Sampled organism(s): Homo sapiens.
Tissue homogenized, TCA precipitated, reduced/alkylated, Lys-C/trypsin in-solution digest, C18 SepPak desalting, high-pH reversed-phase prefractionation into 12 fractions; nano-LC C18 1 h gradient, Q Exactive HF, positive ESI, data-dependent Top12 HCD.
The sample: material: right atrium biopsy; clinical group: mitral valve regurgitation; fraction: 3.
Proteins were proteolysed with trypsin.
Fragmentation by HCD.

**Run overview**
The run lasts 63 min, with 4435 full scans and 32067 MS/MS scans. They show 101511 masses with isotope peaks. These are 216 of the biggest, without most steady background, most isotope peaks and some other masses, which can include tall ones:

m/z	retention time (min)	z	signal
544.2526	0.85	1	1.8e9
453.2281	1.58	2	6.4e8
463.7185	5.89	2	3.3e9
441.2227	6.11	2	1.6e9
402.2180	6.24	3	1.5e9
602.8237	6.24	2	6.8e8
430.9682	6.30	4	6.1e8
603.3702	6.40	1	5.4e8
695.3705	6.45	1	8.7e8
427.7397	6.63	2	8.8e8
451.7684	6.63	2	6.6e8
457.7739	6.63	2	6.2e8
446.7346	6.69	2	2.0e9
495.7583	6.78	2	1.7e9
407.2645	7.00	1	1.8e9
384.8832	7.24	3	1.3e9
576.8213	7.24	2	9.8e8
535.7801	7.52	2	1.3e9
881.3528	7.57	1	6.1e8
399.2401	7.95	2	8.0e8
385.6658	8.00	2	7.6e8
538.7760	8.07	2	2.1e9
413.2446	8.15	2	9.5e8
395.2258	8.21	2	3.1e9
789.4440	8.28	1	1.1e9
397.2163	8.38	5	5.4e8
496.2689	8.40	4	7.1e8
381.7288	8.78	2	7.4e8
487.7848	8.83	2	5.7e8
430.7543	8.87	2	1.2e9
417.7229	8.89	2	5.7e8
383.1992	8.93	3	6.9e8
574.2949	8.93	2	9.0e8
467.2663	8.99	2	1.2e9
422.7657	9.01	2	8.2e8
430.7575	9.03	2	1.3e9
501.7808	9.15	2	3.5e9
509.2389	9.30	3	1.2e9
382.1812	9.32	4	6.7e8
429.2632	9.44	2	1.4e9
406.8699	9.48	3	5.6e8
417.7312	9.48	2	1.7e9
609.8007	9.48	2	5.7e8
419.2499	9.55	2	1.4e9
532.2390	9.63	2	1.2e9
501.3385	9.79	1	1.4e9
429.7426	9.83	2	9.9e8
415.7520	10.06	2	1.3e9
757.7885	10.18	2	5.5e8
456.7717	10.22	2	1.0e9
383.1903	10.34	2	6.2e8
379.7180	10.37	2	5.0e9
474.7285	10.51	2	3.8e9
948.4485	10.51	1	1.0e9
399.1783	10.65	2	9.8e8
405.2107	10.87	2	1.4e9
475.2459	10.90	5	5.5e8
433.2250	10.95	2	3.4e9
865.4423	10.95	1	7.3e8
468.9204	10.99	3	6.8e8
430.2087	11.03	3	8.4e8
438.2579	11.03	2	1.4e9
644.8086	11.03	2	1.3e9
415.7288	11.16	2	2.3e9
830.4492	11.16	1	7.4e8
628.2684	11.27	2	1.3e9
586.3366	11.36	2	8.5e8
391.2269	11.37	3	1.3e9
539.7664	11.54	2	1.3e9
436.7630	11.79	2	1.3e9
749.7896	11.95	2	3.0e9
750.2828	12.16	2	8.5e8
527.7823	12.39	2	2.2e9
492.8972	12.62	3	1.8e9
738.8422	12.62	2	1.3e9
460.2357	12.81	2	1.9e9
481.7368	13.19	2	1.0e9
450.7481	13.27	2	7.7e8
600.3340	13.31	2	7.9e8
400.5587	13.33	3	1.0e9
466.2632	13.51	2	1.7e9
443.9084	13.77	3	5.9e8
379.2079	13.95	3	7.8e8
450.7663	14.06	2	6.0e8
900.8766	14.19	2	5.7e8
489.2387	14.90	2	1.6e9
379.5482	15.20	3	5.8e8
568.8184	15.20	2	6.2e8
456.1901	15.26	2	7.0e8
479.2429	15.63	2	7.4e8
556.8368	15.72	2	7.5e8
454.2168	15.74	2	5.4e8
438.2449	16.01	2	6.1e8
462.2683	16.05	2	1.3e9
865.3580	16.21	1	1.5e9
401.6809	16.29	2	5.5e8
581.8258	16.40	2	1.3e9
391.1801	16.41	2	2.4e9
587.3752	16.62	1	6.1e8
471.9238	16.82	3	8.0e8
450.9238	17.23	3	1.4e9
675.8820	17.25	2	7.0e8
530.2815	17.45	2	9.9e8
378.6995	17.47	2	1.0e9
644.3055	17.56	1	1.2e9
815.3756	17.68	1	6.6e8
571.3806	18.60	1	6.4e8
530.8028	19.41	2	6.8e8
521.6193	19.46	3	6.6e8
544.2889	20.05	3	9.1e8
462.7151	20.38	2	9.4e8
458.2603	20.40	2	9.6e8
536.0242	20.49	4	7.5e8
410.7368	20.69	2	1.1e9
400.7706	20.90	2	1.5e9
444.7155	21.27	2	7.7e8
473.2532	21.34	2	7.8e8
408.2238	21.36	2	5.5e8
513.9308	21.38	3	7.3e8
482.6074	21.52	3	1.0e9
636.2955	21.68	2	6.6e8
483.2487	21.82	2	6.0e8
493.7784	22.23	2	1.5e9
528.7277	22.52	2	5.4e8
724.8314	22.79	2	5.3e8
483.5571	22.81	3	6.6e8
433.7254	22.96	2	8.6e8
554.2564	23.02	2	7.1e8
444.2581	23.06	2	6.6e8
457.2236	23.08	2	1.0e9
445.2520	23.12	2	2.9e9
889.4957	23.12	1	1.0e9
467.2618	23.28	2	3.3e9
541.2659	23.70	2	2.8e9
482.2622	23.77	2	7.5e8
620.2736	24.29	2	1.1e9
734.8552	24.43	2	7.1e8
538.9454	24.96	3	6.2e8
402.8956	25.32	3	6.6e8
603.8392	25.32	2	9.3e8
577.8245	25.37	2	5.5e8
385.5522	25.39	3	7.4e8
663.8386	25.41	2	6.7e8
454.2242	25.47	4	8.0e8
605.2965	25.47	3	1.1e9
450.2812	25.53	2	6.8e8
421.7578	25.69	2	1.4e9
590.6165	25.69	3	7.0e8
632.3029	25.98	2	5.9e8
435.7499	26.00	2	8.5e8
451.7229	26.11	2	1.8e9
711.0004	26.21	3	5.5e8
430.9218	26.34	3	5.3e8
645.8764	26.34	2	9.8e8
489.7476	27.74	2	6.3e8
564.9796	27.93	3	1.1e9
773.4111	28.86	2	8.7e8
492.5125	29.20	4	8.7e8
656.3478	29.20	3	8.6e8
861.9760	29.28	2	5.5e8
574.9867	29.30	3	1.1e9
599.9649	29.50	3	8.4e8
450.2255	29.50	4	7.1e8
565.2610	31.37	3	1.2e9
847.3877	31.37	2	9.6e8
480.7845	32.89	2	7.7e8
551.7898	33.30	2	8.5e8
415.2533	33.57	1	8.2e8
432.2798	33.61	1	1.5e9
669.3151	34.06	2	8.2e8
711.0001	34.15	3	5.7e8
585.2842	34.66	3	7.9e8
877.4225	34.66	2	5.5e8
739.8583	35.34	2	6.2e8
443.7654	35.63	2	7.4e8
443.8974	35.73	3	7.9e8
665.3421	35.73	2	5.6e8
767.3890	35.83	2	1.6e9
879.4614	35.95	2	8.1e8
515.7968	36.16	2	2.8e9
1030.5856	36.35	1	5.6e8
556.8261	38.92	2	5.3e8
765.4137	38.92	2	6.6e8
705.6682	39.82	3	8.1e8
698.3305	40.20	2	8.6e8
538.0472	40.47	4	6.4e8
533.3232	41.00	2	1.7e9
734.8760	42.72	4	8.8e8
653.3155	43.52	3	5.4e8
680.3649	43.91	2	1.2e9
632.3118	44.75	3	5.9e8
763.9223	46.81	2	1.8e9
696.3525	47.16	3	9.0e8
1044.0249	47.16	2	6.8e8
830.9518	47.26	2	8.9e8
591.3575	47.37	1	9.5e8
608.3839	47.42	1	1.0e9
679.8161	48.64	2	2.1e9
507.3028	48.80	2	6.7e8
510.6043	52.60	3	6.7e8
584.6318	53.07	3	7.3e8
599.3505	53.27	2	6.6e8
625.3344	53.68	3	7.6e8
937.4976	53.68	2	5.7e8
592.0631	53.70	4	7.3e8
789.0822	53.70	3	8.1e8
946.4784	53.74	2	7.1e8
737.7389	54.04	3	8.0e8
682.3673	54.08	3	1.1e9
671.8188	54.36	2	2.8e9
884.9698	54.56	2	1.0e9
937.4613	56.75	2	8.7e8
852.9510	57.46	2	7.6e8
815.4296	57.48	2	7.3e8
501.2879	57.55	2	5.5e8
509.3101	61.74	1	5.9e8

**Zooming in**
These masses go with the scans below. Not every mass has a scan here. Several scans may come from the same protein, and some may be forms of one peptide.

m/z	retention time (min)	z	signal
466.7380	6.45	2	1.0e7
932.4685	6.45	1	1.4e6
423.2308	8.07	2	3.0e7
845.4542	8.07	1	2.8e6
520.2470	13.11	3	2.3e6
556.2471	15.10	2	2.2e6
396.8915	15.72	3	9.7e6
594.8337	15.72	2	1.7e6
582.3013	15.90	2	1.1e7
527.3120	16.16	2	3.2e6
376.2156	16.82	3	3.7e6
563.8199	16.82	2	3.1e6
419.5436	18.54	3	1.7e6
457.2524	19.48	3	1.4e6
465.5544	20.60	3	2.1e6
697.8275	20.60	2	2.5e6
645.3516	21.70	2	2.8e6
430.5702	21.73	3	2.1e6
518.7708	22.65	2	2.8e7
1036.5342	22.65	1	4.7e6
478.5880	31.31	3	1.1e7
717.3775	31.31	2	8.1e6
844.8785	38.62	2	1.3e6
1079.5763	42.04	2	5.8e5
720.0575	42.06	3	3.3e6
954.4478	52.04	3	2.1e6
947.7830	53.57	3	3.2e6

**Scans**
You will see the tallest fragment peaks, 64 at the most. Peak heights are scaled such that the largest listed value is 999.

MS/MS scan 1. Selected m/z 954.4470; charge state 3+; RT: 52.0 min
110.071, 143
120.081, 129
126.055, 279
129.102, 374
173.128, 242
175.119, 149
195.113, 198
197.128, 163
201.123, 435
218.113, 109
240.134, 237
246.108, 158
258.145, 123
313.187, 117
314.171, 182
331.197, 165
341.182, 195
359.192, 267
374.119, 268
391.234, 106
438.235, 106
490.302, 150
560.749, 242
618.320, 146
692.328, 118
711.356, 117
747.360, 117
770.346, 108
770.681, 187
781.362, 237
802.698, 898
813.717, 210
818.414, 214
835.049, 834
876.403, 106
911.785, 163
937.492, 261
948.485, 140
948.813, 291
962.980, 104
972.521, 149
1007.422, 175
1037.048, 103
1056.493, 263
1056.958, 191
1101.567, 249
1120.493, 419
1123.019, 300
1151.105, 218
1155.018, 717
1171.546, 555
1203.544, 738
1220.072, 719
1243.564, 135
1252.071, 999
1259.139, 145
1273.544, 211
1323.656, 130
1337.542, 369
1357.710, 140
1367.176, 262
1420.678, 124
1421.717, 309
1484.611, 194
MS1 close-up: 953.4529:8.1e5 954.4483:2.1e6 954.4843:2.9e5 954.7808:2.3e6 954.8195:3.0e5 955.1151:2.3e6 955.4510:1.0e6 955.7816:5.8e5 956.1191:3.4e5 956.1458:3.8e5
Potential peptides: {"ISGTPPPVVTW[Trp->Kynurenin]THFGC[Carbamidomethyl]PM[Oxidation]EESENLR": "likely, 80%"}
From: Striated muscle preferentially expressed protein kinase (SPEG, Q15772), if the peptide is right
Identified fragments:
ion	m/z
y1	175.119
y5	618.320
y6	747.360
y7	876.403
y9	1120.493
y9^2+	560.749
y11	1337.542
y12	1484.611
y16^2+	1007.422
y17^2+	1056.958
y19^2+	1155.018
y20^2+	1203.544
y21^2+	1252.071
b2	201.123
b3	258.145
b4	359.192
y9-CH4SO	1056.493
y11-CH4SO	1273.544
y19-CH4SO^2+	1123.019
y20-CH4SO^2+	1171.546
y21-CH4SO^2+	1220.072
y21-NH3^2+	1243.564
b3-H2O	240.134
b4-H2O	341.182
b5-H2O	438.235
a2	173.128
a4	331.197
int SGT	246.108
int PPPV	391.234
int PPPVV	490.302
immonium H	110.071
immonium F	120.081

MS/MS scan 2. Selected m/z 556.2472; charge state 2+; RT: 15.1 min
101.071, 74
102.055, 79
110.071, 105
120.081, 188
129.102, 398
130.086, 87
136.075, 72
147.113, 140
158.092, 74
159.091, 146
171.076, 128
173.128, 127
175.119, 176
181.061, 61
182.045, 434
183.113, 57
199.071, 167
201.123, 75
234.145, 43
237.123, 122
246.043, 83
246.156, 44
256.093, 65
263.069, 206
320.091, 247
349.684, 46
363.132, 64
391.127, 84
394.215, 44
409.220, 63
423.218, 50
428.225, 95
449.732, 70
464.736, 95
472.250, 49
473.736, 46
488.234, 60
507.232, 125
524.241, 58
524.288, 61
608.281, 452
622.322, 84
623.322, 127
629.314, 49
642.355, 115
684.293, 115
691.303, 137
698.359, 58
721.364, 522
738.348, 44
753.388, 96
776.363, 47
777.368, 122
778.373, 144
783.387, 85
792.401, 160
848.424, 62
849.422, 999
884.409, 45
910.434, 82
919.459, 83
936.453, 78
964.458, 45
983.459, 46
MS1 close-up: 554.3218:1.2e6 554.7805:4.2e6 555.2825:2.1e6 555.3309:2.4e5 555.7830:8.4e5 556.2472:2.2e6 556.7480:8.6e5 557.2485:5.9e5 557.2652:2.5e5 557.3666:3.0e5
Potential peptides: {"DM[Oxidation]GALTC[Carbamidomethyl]TAR": "confident, 99%"}
From: Striated muscle preferentially expressed protein kinase (SPEG, Q15772)
Identified fragments:
ion	m/z
y1	175.119
y2	246.156
y4	507.232
y5	608.281
y6	721.364
y7	792.401
y8	849.422
b2	263.069
b3	320.091
b4	391.127
y1-NH3	158.092
b2-CH4SO	199.071
b3-CH4SO	256.093
a4	363.132

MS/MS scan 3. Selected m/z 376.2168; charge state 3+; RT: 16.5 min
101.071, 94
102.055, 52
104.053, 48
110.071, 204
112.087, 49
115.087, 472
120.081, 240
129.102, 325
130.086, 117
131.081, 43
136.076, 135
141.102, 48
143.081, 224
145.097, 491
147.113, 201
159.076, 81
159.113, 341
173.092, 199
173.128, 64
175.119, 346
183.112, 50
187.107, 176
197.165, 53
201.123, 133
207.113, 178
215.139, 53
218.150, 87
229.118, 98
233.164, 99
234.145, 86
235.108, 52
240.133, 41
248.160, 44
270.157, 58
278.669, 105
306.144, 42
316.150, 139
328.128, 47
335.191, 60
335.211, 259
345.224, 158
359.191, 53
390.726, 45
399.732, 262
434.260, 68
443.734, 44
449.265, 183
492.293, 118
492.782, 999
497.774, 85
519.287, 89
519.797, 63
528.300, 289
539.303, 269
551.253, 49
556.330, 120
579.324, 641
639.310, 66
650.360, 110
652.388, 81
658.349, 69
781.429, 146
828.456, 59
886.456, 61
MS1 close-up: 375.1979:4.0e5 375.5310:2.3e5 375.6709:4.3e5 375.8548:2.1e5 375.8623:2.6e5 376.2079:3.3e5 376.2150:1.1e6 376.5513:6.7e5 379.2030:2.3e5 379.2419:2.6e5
Potential peptides: {"AASVELPQRR": "confident, 99%"}
From: Striated muscle preferentially expressed protein kinase (SPEG, Q15772)
Identified fragments:
ion	m/z
y1	175.119
y4	556.330
y4^2+	278.669
y5^2+	335.211
y6^2+	399.732
y7^2+	449.265
y8^2+	492.782
y9^2+	528.300
b2	143.081
y4-NH3	539.303
y4-NH3^2+	270.157
y5-NH3	652.388
y6-NH3	781.429
y6-H2O^2+	390.726
a2	115.087
int AS-CO	131.081
int AS	159.076
int SV-CO	159.113
int SV	187.107
int VE-CO	201.123
int VE	229.118
int SVE	316.150
immonium Q	101.071
immonium E	102.055
immonium R-NH3	112.087

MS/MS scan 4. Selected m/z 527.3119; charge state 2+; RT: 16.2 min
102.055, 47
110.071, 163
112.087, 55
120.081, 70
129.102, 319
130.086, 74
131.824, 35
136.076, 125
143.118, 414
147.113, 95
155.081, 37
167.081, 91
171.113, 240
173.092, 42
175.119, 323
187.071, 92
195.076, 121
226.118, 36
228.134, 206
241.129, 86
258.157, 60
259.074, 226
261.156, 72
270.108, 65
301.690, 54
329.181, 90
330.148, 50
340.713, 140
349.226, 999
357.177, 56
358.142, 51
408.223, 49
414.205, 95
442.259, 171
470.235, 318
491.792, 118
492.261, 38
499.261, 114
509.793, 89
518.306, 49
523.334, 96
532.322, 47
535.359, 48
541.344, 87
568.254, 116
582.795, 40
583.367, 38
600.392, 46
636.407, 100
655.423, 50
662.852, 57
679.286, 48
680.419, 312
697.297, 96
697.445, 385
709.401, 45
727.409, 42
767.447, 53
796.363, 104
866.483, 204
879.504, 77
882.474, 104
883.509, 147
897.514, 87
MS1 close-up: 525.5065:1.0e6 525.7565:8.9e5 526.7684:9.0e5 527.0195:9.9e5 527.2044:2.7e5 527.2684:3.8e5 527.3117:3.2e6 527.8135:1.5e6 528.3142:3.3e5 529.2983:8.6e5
Potential peptides: {"AVGEPGLVRR": "confident, 99%"}
From: Striated muscle preferentially expressed protein kinase (SPEG, Q15772)
Identified fragments:
ion	m/z
y1	175.119
y5	600.392
y6	697.445
y6^2+	349.226
y8	883.509
y8^2+	442.259
y9^2+	491.792
b2	171.113
b3	228.134
b4	357.177
b9	879.504
y5-NH3	583.367
y6-NH3	680.419
y6-NH3^2+	340.713
y8-NH3	866.483
a2	143.118
a4	329.181
precursor-H2O^2+	518.306
int PG	155.081
int GE	187.071
int PGLVR	523.334
immonium E	102.055
immonium R-NH3	112.087

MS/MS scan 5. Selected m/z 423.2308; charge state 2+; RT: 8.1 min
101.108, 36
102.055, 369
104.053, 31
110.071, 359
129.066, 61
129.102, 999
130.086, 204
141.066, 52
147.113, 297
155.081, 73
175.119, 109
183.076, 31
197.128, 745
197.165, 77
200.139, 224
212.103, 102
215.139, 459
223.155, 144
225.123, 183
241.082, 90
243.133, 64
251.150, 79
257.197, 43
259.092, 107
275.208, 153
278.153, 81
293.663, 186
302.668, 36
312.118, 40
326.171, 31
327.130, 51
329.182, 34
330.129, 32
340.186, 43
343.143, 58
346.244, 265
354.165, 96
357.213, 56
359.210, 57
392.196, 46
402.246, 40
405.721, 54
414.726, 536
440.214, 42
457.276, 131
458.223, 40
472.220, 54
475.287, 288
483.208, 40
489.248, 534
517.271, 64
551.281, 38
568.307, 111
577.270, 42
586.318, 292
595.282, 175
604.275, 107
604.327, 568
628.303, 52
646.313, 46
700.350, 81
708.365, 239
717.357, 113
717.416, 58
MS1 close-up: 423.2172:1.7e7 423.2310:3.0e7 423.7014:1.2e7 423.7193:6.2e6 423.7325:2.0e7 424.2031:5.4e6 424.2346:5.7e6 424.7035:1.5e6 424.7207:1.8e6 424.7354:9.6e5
Potential peptides: {"KIDPNMK": "confident, 99%"}
From: Cytoplasmic dynein 1 light intermediate chain 1 (DYNC1LI1, Q9Y6G9)
Identified fragments:
ion	m/z
y1	147.113
y2	278.153
y3	392.196
y4	489.248
y5	604.275
y6	717.357
b3	357.213
b5	568.307
y1-H2O	129.102
y1-NH3	130.086
y4-NH3	472.220
b3-NH3	340.186
b5-NH3	551.281
a1	101.108
int IDP	326.171
int DPN	327.130
int PNM	343.143
int IDPN	440.214
immonium M	104.053

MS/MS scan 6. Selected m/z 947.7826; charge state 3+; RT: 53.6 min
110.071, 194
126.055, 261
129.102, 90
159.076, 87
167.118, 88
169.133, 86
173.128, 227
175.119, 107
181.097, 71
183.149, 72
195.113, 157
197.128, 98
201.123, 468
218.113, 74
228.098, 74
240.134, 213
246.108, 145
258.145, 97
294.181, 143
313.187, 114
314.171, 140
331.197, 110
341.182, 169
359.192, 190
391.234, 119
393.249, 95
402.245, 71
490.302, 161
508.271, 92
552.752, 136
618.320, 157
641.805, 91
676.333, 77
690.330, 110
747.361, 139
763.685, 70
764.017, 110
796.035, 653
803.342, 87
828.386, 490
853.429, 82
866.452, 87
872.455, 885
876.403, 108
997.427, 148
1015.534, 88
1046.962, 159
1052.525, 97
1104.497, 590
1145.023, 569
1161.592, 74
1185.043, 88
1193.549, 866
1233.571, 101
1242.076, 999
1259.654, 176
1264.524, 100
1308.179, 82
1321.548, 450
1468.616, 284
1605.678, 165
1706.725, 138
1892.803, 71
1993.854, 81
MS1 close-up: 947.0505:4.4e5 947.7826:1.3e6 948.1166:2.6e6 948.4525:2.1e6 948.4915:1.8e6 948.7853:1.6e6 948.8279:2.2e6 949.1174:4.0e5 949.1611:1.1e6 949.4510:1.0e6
Potential peptides: {"ISGTPPPVVTWTHFGC[Carbamidomethyl]PMEESENLR": "confident, 99%"}
From: Striated muscle preferentially expressed protein kinase (SPEG, Q15772)
Identified fragments:
ion	m/z
y1	175.119
y3	402.245
y5	618.320
y6	747.361
y7	876.403
y9	1104.497
y9^2+	552.752
y10	1264.524
y11	1321.548
y12	1468.616
y13	1605.678
y13^2+	803.342
y14	1706.725
y15	1892.803
y16	1993.854
y16^2+	997.427
y17^2+	1046.962
y19^2+	1145.023
y20^2+	1193.549
y21^2+	1242.076
b2	201.123
b3	258.145
b4	359.192
y20-NH3^2+	1185.043
y21-NH3^2+	1233.571
b3-H2O	240.134
b4-H2O	341.182
a2	173.128
a4	331.197
int GT	159.076
int PP-CO	167.118
int PV-CO	169.133
int PP	195.113
int PV	197.128
int SGT-H2O	228.098
int SGT	246.108
int PPV	294.181
int PPPV	391.234
int PPVV	393.249
int PPPVV	490.302
immonium H	110.071

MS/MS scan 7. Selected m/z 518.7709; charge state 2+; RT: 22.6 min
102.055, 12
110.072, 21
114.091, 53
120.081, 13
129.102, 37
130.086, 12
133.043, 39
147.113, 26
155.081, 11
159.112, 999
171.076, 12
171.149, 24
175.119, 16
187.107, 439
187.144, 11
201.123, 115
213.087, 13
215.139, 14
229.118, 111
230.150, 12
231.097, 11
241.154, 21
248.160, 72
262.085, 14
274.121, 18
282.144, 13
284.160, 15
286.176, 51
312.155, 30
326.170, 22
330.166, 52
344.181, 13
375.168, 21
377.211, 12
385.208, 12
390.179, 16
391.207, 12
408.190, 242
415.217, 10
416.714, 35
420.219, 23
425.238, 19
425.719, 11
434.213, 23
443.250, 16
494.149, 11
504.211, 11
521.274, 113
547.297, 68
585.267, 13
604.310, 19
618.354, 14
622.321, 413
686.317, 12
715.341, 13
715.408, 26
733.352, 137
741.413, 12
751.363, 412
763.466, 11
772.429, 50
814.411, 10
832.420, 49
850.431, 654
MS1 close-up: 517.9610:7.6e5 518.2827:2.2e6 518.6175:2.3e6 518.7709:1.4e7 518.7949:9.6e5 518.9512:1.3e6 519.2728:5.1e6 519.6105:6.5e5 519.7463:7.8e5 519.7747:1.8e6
Potential peptides: {"SVVETLC[Carbamidomethyl]TK": "confident, 99%"}
From: Inositol polyphosphate-5-phosphatase A (INPP5A, Q14642)
Identified fragments:
ion	m/z
y1	147.113
y2	248.160
y3	408.190
y4	521.274
y5	622.321
y6	751.363
y7	850.431
y7^2+	425.719
b2	187.107
b3	286.176
b4	415.217
y1-H2O	129.102
y1-NH3	130.086
y2-H2O	230.150
y3-H2O	390.179
y5-H2O	604.310
y6-H2O	733.352
y7-H2O	832.420
y7-H2O^2+	416.714
a2	159.112
int TL-CO	187.144
int VE-CO	201.123
int ET-H2O	213.087
int TL	215.139
int VE	229.118
int ET	231.097
int C[Carbamidomethyl]T	262.085
int LC[Carbamidomethyl]	274.121
int VET-H2O	312.155
int ETL-H2O	326.170
int VET	330.166
int ETL	344.181
int TLC[Carbamidomethyl]	375.168
int VETL	443.250
int ETLC[Carbamidomethyl]	504.211
immonium E	102.055
immonium C(cam)	133.043

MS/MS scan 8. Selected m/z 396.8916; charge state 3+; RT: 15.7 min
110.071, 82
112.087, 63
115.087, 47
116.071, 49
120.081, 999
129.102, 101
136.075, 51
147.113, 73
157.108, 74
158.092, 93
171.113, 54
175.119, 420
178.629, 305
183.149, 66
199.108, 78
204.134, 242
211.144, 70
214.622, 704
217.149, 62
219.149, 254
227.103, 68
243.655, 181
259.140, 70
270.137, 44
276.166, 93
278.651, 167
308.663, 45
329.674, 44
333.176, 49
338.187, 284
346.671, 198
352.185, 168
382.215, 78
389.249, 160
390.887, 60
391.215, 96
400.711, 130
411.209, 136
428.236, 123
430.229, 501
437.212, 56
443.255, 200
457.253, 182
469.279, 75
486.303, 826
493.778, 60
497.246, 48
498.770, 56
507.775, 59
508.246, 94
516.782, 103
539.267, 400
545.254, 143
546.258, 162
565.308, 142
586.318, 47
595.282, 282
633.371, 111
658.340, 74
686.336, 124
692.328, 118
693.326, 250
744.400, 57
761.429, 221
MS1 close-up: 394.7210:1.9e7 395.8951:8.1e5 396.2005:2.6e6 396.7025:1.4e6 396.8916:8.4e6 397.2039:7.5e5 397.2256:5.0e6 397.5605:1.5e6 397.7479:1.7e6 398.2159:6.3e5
Potential peptides: {"RRDQFPLTR": "confident, 99%"}
From: Striated muscle preferentially expressed protein kinase (SPEG, Q15772)
Identified fragments:
ion	m/z
y1	175.119
y2	276.166
y3	389.249
y4	486.303
y4^2+	243.655
y5	633.371
y6	761.429
y8^2+	516.782
b2^2+	157.108
b3	428.236
b3^2+	214.622
b4^2+	278.651
b5^2+	352.185
b6^2+	400.711
b7^2+	457.253
b8^2+	507.775
y1-NH3	158.092
y2-NH3	259.140
y4-NH3	469.279
y6-NH3	744.400
b3-NH3	411.209
b4-NH3	539.267
b4-NH3^2+	270.137
b5-NH3	686.336
b8-H2O^2+	498.770
precursor-H2O^3+	390.887
precursor-NH3^3+	391.215
int PL-CO	183.149
int PL	211.144
immonium R-NH3	112.087
immonium F	120.081
Probable co-eluting peptide: VFDPEGK (2+, m/z 396.20): y1 147.113, y2 204.134, y3 333.176, y4 430.229, y5 545.254, y6 692.328

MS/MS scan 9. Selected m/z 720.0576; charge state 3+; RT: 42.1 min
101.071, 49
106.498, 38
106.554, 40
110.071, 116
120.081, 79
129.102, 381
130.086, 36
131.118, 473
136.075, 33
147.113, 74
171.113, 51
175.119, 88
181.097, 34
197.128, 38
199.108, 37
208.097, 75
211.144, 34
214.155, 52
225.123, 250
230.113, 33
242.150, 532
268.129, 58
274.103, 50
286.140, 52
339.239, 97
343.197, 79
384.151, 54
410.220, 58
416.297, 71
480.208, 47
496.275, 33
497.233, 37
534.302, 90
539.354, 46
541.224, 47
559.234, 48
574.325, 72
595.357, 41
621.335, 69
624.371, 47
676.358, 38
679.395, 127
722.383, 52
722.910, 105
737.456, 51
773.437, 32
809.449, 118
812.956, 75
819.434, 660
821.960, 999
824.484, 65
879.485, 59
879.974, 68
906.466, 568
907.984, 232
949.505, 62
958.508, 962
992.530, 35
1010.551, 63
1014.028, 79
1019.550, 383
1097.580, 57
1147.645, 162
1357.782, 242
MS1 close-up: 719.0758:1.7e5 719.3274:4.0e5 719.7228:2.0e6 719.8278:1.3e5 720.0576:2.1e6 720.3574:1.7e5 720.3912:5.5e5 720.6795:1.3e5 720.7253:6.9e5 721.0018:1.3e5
Potential peptides: {"LQTGDPTSPIKLSPTSPVYR at M+1": "confident, 99%"}
From: Microtubule-associated tumor suppressor candidate 2 (MTUS2, Q5JR59)
Identified fragments:
ion	m/z
y1	175.119
y4	534.302
y5	621.335
y6	722.383
y7	819.434
y7^2+	410.220
y8	906.466
y9	1019.550
y10	1147.645
y10^2+	574.325
y12	1357.782
y12^2+	679.395
y13^2+	722.910
y14^2+	773.437
y15^2+	821.960
y17^2+	907.984
y18^2+	958.508
b2	242.150
b3	343.197
y15-H2O^2+	812.956
y18-H2O^2+	949.505
y19-NH3^2+	1014.028
b2-NH3	225.123
b5-H2O	497.233
a2	214.155
int PT-CO	171.113
int PT-H2O	181.097
int PV	197.128
int PT	199.108
int PI	211.144
int QT	230.113
int PTS-H2O	268.129
int TGD	274.103
int PTS	286.140
int PIK	339.239
int PTSPI	496.275
int PIKLS	539.354
int PTSPIK	624.371
immonium Q	101.071
immonium Y	136.075

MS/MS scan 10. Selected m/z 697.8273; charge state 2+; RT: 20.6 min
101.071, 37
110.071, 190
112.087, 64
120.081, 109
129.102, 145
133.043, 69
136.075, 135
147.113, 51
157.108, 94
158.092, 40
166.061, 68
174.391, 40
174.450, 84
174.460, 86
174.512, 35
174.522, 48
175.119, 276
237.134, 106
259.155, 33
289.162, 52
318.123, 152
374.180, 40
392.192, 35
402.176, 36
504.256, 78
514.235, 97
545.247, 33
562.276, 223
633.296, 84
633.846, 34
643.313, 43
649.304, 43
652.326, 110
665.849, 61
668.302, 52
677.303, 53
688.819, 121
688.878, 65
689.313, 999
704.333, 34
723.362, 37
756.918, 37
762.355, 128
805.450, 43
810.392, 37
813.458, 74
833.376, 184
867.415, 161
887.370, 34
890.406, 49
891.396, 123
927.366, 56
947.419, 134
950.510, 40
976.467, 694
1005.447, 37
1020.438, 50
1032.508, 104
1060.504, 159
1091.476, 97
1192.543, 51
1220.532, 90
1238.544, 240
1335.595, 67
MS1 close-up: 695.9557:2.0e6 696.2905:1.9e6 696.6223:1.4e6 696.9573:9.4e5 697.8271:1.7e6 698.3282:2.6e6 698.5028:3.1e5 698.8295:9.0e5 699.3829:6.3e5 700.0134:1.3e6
Potential peptides: {"RFAEEAEGGLC[Carbamidomethyl]R": "confident, 99%"}
From: Striated muscle preferentially expressed protein kinase (SPEG, Q15772)
Identified fragments:
ion	m/z
y1	175.119
y5	562.276
y7	762.355
y8	891.396
y9	1020.438
y10	1091.476
y11	1238.544
b4	504.256
b5	633.296
b6	704.333
b7	833.376
b8	890.406
b9	947.419
b10	1060.504
b11	1220.532
y1-H2O	157.108
y1-NH3	158.092
y2-NH3	318.123
y5-NH3	545.247
a10	1032.508
a11	1192.543
precursor-H2O^2+	688.819
precursor-NH3^2+	689.313
immonium R-NH3	112.087
immonium F	120.081
immonium C(cam)	133.043

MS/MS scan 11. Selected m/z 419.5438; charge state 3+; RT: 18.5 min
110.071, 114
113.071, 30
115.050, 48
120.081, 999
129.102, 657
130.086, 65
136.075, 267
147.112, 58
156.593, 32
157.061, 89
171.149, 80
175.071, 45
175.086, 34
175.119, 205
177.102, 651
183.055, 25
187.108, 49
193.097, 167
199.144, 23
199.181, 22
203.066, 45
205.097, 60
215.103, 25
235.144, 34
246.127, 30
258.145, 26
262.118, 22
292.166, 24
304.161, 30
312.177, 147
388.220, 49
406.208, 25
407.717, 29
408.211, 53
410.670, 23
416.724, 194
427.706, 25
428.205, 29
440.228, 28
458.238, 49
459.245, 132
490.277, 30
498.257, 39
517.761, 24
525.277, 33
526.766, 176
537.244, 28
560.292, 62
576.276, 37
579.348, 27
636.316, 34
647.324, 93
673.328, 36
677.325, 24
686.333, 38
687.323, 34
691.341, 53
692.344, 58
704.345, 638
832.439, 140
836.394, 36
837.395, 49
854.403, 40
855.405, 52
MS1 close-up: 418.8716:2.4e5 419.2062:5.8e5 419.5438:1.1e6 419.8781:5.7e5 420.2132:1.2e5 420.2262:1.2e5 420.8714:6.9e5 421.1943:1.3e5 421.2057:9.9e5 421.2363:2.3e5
Potential peptides: {"GFGYKGSTFHR": "confident, 99%"}
From: Peptidyl-prolyl cis-trans isomerase F, mitochondrial (PPIF, P30405)
Identified fragments:
ion	m/z
y1	175.119
y2	312.177
y2^2+	156.593
y3	459.245
y4	560.292
y5	647.324
y6	704.345
y7	832.439
y7^2+	416.724
y8^2+	498.257
y9^2+	526.766
b2	205.097
b3	262.118
y6-H2O	686.333
y6-NH3	687.323
y7-H2O^2+	407.717
y7-NH3^2+	408.211
y9-H2O^2+	517.761
a2	177.102
int YK	292.166
int GYKG	406.208
immonium H	110.071
immonium F	120.081
immonium Y	136.075

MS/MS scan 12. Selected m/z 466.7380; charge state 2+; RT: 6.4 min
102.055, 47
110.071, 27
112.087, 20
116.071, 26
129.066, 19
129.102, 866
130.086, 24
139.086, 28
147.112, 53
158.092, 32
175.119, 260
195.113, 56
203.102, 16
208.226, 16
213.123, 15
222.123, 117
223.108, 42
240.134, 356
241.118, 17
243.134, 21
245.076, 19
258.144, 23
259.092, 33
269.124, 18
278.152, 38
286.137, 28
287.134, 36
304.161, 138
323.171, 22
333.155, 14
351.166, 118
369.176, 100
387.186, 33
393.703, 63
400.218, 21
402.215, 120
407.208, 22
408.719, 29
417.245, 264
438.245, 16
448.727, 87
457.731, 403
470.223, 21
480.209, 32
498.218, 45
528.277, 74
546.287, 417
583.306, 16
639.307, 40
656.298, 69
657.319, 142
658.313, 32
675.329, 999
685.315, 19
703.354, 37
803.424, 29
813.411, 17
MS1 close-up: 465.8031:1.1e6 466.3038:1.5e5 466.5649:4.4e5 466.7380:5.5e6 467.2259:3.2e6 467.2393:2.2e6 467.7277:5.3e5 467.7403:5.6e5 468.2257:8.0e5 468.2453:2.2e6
Potential peptides: {"EKEELER": "probable, 90%", "EKEEIER": "unlikely, 10%"}
Leucine and isoleucine cannot be told apart here.
From: Microtubule-associated tumor suppressor candidate 2 (MTUS2, Q5JR59) (or a close relative)
Identified fragments, assuming the first:
ion	m/z
y1	175.119
y2	304.161
y3	417.245
y4	546.287
y5	675.329
y6	803.424
y6^2+	402.215
b2	258.144
b3	387.186
y1-NH3	158.092
y2-NH3	287.134
y3-NH3	400.218
y4-H2O	528.277
y5-H2O	657.319
y6-NH3^2+	393.703
b2-H2O	240.134
b2-NH3	241.118
b3-H2O	369.176
b4-H2O	498.218
a1	102.055
precursor-H2O^2+	457.731
int EL	243.134
int EE	259.092
immonium R-NH3	112.087

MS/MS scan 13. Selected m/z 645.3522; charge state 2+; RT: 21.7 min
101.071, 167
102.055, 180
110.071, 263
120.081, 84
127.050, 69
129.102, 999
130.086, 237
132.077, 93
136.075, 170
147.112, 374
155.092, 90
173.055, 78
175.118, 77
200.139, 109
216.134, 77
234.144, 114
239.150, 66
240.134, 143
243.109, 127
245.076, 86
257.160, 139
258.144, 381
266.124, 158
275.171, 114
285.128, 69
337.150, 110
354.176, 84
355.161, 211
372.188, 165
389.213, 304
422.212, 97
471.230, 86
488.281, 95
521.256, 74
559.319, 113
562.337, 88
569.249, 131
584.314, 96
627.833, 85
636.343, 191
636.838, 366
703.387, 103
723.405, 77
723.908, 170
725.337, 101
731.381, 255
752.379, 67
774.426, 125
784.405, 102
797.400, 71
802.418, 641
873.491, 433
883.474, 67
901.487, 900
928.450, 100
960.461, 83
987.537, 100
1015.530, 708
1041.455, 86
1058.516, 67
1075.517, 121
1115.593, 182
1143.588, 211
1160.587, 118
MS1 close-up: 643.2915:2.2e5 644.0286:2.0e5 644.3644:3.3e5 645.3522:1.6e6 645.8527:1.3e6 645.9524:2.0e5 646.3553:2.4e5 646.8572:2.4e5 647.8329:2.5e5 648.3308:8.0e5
Potential peptides: {"EANRLFAVNQK": "confident, 99%"}
From: Laminin subunit alpha-2 (LAMA2, P24043)
Identified fragments:
ion	m/z
y1	147.112
y2	275.171
y3	389.213
y4	488.281
y5	559.319
b4	471.230
b5	584.314
b6	731.381
b7	802.418
b8	901.487
b9	1015.530
b10	1143.588
y1-H2O	129.102
y1-NH3	130.086
y2-H2O	257.160
y2-NH3	258.144
y3-NH3	372.188
b7-H2O	784.405
b8-H2O	883.474
a1	102.055
a6	703.387
a7	774.426
a8	873.491
a9	987.537
a10	1115.593
precursor-H2O^2+	636.343
precursor-NH3^2+	636.838
int NQ	243.109
immonium Q	101.071
immonium F	120.081

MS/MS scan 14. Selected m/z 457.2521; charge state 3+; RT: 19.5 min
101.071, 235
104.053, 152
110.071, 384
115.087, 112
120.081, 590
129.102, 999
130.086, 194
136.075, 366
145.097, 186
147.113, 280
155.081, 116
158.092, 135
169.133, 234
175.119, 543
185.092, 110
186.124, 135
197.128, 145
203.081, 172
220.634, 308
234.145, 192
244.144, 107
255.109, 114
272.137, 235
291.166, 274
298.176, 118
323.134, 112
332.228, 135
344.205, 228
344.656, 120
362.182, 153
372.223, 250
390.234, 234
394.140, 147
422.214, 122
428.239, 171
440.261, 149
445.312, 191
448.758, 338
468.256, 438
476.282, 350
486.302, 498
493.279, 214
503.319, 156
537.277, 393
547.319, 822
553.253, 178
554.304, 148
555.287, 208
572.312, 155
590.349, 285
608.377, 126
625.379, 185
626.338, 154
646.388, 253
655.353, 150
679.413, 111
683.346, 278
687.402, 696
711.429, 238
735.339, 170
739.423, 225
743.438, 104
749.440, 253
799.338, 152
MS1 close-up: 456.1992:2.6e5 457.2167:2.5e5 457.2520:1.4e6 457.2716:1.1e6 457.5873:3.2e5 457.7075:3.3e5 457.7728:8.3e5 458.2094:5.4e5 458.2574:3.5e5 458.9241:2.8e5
Potential peptides: {"DRPVSQPSLVGSK": "confident, 99%"}
From: Serine/threonine-protein kinase WNK1 (WNK1, Q9H4A3)
Identified fragments:
ion	m/z
y1	147.113
y2	234.145
y3	291.166
y4	390.234
y5	503.319
y6	590.349
y7	687.402
y7^2+	344.205
b2	272.137
b4	468.256
b5	555.287
b6	683.346
y1-H2O	129.102
y1-NH3	130.086
y4-H2O	372.223
b2-NH3	255.109
b5-H2O	537.277
a4	440.261
a6	655.353
int PSL	298.176
immonium Q	101.071
Probable co-eluting peptide: GGGPVATLSR (2+, m/z 457.76): y1 175.119, y4 476.282, y5 547.319, y6 646.388, y7 743.438

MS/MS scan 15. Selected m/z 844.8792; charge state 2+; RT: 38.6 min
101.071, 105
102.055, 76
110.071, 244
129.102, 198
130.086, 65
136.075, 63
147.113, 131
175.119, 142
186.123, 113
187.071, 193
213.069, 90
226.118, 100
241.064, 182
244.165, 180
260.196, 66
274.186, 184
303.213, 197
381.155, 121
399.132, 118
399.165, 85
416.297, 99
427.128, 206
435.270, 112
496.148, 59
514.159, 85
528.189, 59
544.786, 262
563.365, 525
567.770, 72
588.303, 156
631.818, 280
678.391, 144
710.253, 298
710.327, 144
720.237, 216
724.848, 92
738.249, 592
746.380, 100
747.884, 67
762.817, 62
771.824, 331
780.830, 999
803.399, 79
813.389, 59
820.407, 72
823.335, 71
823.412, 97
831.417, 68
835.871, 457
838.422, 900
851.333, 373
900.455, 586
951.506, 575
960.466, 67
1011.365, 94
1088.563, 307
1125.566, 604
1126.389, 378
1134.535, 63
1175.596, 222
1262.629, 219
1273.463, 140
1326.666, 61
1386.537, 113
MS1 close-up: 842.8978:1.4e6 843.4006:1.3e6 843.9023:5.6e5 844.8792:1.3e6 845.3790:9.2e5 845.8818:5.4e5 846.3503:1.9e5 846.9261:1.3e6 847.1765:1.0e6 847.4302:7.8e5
Potential peptides: {"C[Pyro-carbamidomethyl]PGESSHIC[Carbamidomethyl]DFIRK": "likely, 75%"}
From: Palmitoyl-protein thioesterase 1 (PPT1, P50897), if the peptide is right
Identified fragments:
ion	m/z
y1	147.113
y2	303.213
y3	416.297
y4	563.365
y5	678.391
y6	838.422
y7	951.506
y8	1088.563
y8^2+	544.786
y9	1175.596
y9^2+	588.303
y10	1262.629
y10^2+	631.818
y12^2+	724.848
b2	241.064
b4	427.128
b5	514.159
b7	738.249
b8	851.333
b9	1011.365
b10	1126.389
b11	1273.463
b12	1386.537
b13^2+	771.824
y1-H2O	129.102
y1-NH3	130.086
y6-H2O	820.407
b5-H2O	496.148
b7-H2O	720.237
b13-H2O^2+	762.817
a2	213.069
a4	399.132
a7	710.253
a8	823.335
precursor-H2O^2+	835.871
int GE	187.071
immonium E	102.055
immonium H	110.071

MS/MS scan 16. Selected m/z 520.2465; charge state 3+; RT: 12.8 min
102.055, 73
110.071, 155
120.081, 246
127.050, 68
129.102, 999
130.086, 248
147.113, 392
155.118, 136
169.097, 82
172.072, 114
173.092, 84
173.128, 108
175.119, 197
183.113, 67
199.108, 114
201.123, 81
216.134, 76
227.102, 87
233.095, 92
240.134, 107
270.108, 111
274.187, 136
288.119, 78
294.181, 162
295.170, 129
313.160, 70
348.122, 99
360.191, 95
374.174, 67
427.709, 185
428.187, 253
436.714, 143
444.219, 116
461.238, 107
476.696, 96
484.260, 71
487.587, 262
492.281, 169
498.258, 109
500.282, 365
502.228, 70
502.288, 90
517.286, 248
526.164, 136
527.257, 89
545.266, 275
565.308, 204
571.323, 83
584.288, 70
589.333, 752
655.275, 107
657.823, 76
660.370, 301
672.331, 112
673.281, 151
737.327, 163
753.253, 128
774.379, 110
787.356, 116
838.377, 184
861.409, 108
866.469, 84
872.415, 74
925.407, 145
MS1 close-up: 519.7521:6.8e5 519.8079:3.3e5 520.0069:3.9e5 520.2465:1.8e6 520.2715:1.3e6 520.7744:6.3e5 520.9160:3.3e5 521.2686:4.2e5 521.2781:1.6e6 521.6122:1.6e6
Potential peptides: {"RS[Phospho]SDTGSKAPPTFK": "possible, 60%", "RSS[Phospho]DTGSKAPPTFK": "unlikely, 35%"}
Localization is not certain.
From: Striated muscle preferentially expressed protein kinase (SPEG, Q15772)
Identified fragments, assuming the first:
ion	m/z
y1	147.113
y2	294.181
y4	492.281
y5	589.333
y5^2+	295.170
y6	660.370
y10^2+	517.286
b4	526.164
y1-H2O	129.102
y1-NH3	130.086
y5-H2O	571.323
b3-H3PO4	313.160
b4-H3PO4	428.187
b7-H2O	753.253
b9-H3PO4	872.415
b9-H3PO4^2+	436.714
b9-H2O^2+	476.696
b12-H3PO4^2+	584.288
b13-H3PO4^2+	657.823
precursor-H3PO4^3+	487.587
int AP	169.097
int PT	199.108
int SK	216.134
immonium F	120.081

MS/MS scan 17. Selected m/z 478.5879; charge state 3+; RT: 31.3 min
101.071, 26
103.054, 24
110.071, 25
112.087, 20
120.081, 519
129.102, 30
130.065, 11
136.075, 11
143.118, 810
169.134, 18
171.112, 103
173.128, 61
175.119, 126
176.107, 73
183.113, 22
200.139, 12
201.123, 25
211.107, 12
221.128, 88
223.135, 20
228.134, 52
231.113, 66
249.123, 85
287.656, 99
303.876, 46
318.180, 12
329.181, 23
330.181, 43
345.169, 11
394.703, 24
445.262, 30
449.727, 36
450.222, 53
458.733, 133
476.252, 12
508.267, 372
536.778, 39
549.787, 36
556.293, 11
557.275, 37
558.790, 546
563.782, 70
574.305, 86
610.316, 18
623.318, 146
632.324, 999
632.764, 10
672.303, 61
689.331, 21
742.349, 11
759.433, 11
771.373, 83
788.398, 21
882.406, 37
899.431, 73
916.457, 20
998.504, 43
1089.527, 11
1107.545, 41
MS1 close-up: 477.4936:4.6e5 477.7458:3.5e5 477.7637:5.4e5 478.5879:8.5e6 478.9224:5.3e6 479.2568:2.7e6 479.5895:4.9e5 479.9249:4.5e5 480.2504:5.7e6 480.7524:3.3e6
Potential peptides: {"GIFTVQVDENRR": "confident, 99%"}
From: Laminin subunit alpha-2 (LAMA2, P24043)
Identified fragments:
ion	m/z
y1	175.119
y3	445.262
y3^2+	223.135
y4	574.305
y4^2+	287.656
y5	689.331
y5^2+	345.169
y6	788.398
y6^2+	394.703
y7	916.457
y7^2+	458.733
y8^2+	508.267
y9^2+	558.790
y10^2+	632.324
b2	171.112
b3	318.180
y4-H2O	556.293
y4-NH3	557.275
y5-NH3	672.303
y6-NH3	771.373
y7-NH3	899.431
y7-H2O^2+	449.727
y7-NH3^2+	450.222
y8-NH3	998.504
y9-H2O^2+	549.787
y10-H2O^2+	623.318
a2	143.118
int TV-CO	173.128
int TV-H2O	183.113
int VQ-CO	200.139
int TV	201.123
int FT-CO	221.128
int VQ	228.134
int FT-H2O	231.113
int FT	249.123
int TVQ	329.181
int FTVQ	476.252
immonium Q	101.071
immonium R-NH3	112.087
immonium F	120.081

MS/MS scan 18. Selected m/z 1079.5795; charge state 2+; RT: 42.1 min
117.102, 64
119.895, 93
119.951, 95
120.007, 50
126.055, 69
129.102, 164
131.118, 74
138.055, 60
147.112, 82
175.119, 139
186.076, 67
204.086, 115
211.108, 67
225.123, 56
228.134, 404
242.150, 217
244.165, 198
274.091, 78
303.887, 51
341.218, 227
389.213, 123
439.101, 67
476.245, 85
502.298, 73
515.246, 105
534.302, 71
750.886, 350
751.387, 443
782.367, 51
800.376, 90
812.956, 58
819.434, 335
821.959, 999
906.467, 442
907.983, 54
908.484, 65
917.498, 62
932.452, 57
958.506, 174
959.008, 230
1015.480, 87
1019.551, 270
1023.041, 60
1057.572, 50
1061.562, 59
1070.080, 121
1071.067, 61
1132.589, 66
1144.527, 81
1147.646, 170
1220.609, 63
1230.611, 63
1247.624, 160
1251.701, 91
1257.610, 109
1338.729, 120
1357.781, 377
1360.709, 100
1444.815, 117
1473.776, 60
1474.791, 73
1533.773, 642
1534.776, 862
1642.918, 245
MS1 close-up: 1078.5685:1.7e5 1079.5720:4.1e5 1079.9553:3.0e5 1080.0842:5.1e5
Potential peptides: {"LQTGDPTSPIKLSPTSPVYR at M+1": "confident, 99%"}
From: Microtubule-associated tumor suppressor candidate 2 (MTUS2, Q5JR59)
Identified fragments:
ion	m/z
y1	175.119
y4	534.302
y7	819.434
y8	906.467
y9	1019.551
y10	1147.646
y12	1357.781
y13	1444.815
y15	1642.918
y15^2+	821.959
y17^2+	907.983
y18^2+	958.506
b2	242.150
b5	515.246
b8	800.376
b12	1251.701
b13	1338.729
y15-H2O^2+	812.956
b2-NH3	225.123
b8-H2O	782.367
precursor-H2O^2+	1070.080
y17^2+ M+1	908.484
y18^2+ M+1	959.008

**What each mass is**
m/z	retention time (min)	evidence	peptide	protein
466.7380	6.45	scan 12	EKEELER	MTUS2 (or a close relative)
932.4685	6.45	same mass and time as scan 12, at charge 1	EKEELER	MTUS2 (or a close relative)
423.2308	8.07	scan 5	KIDPNMK	DYNC1LI1
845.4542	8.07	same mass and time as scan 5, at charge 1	KIDPNMK	DYNC1LI1
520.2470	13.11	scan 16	RS[Phospho]SDTGSKAPPTFK (site uncertain)	SPEG
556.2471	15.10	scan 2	DM[Oxidation]GALTC[Carbamidomethyl]TAR	SPEG
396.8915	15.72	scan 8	RRDQFPLTR	SPEG
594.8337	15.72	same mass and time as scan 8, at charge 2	RRDQFPLTR	SPEG
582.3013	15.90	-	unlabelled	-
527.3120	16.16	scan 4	AVGEPGLVRR	SPEG
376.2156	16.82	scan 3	AASVELPQRR	SPEG
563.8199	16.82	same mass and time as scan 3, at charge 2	AASVELPQRR	SPEG
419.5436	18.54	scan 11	GFGYKGSTFHR	PPIF
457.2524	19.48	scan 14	DRPVSQPSLVGSK	WNK1
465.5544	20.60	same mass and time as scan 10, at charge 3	RFAEEAEGGLC[Carbamidomethyl]R	SPEG
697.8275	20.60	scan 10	RFAEEAEGGLC[Carbamidomethyl]R	SPEG
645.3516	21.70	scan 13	EANRLFAVNQK	LAMA2
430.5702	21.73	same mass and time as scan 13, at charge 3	EANRLFAVNQK	LAMA2
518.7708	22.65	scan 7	SVVETLC[Carbamidomethyl]TK	INPP5A
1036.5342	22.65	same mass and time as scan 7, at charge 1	SVVETLC[Carbamidomethyl]TK	INPP5A
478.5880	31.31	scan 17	GIFTVQVDENRR	LAMA2
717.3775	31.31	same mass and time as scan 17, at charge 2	GIFTVQVDENRR	LAMA2
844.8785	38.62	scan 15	C[Pyro-carbamidomethyl]PGESSHIC[Carbamidomethyl]DFIRK (uncertain)	PPT1, if the peptide is right
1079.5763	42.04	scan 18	LQTGDPTSPIKLSPTSPVYR at M+1	MTUS2
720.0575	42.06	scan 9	LQTGDPTSPIKLSPTSPVYR at M+1	MTUS2
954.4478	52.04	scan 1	ISGTPPPVVTW[Trp->Kynurenin]THFGC[Carbamidomethyl]PM[Oxidation]EESENLR (uncertain)	SPEG, if the peptide is right
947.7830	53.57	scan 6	ISGTPPPVVTWTHFGC[Carbamidomethyl]PMEESENLR	SPEG

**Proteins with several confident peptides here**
- Scans 2, 3, 4, 6, 8, 10 and 16: 7 peptides of Striated muscle preferentially expressed protein kinase (SPEG, Q15772). These scans cover residues 592-600, 859-872, 915-926, 1087-1111, 1458-1467, 2035-2044 and 2399-2408 of its 3267 residues. Scan 1 may belong here too.
- Scans 9, 12 and 18: 2 peptides of Microtubule-associated tumor suppressor candidate 2 (MTUS2, Q5JR59). These scans cover residues 1074-1080 and 1333-1352 of its 1369 residues. 1 of the peptides could also come from a close relative.
- Scans 13 and 17: 2 peptides of Laminin subunit alpha-2 (LAMA2, P24043). These scans cover residues 1799-1809 and 2633-2644 of its 3122 residues.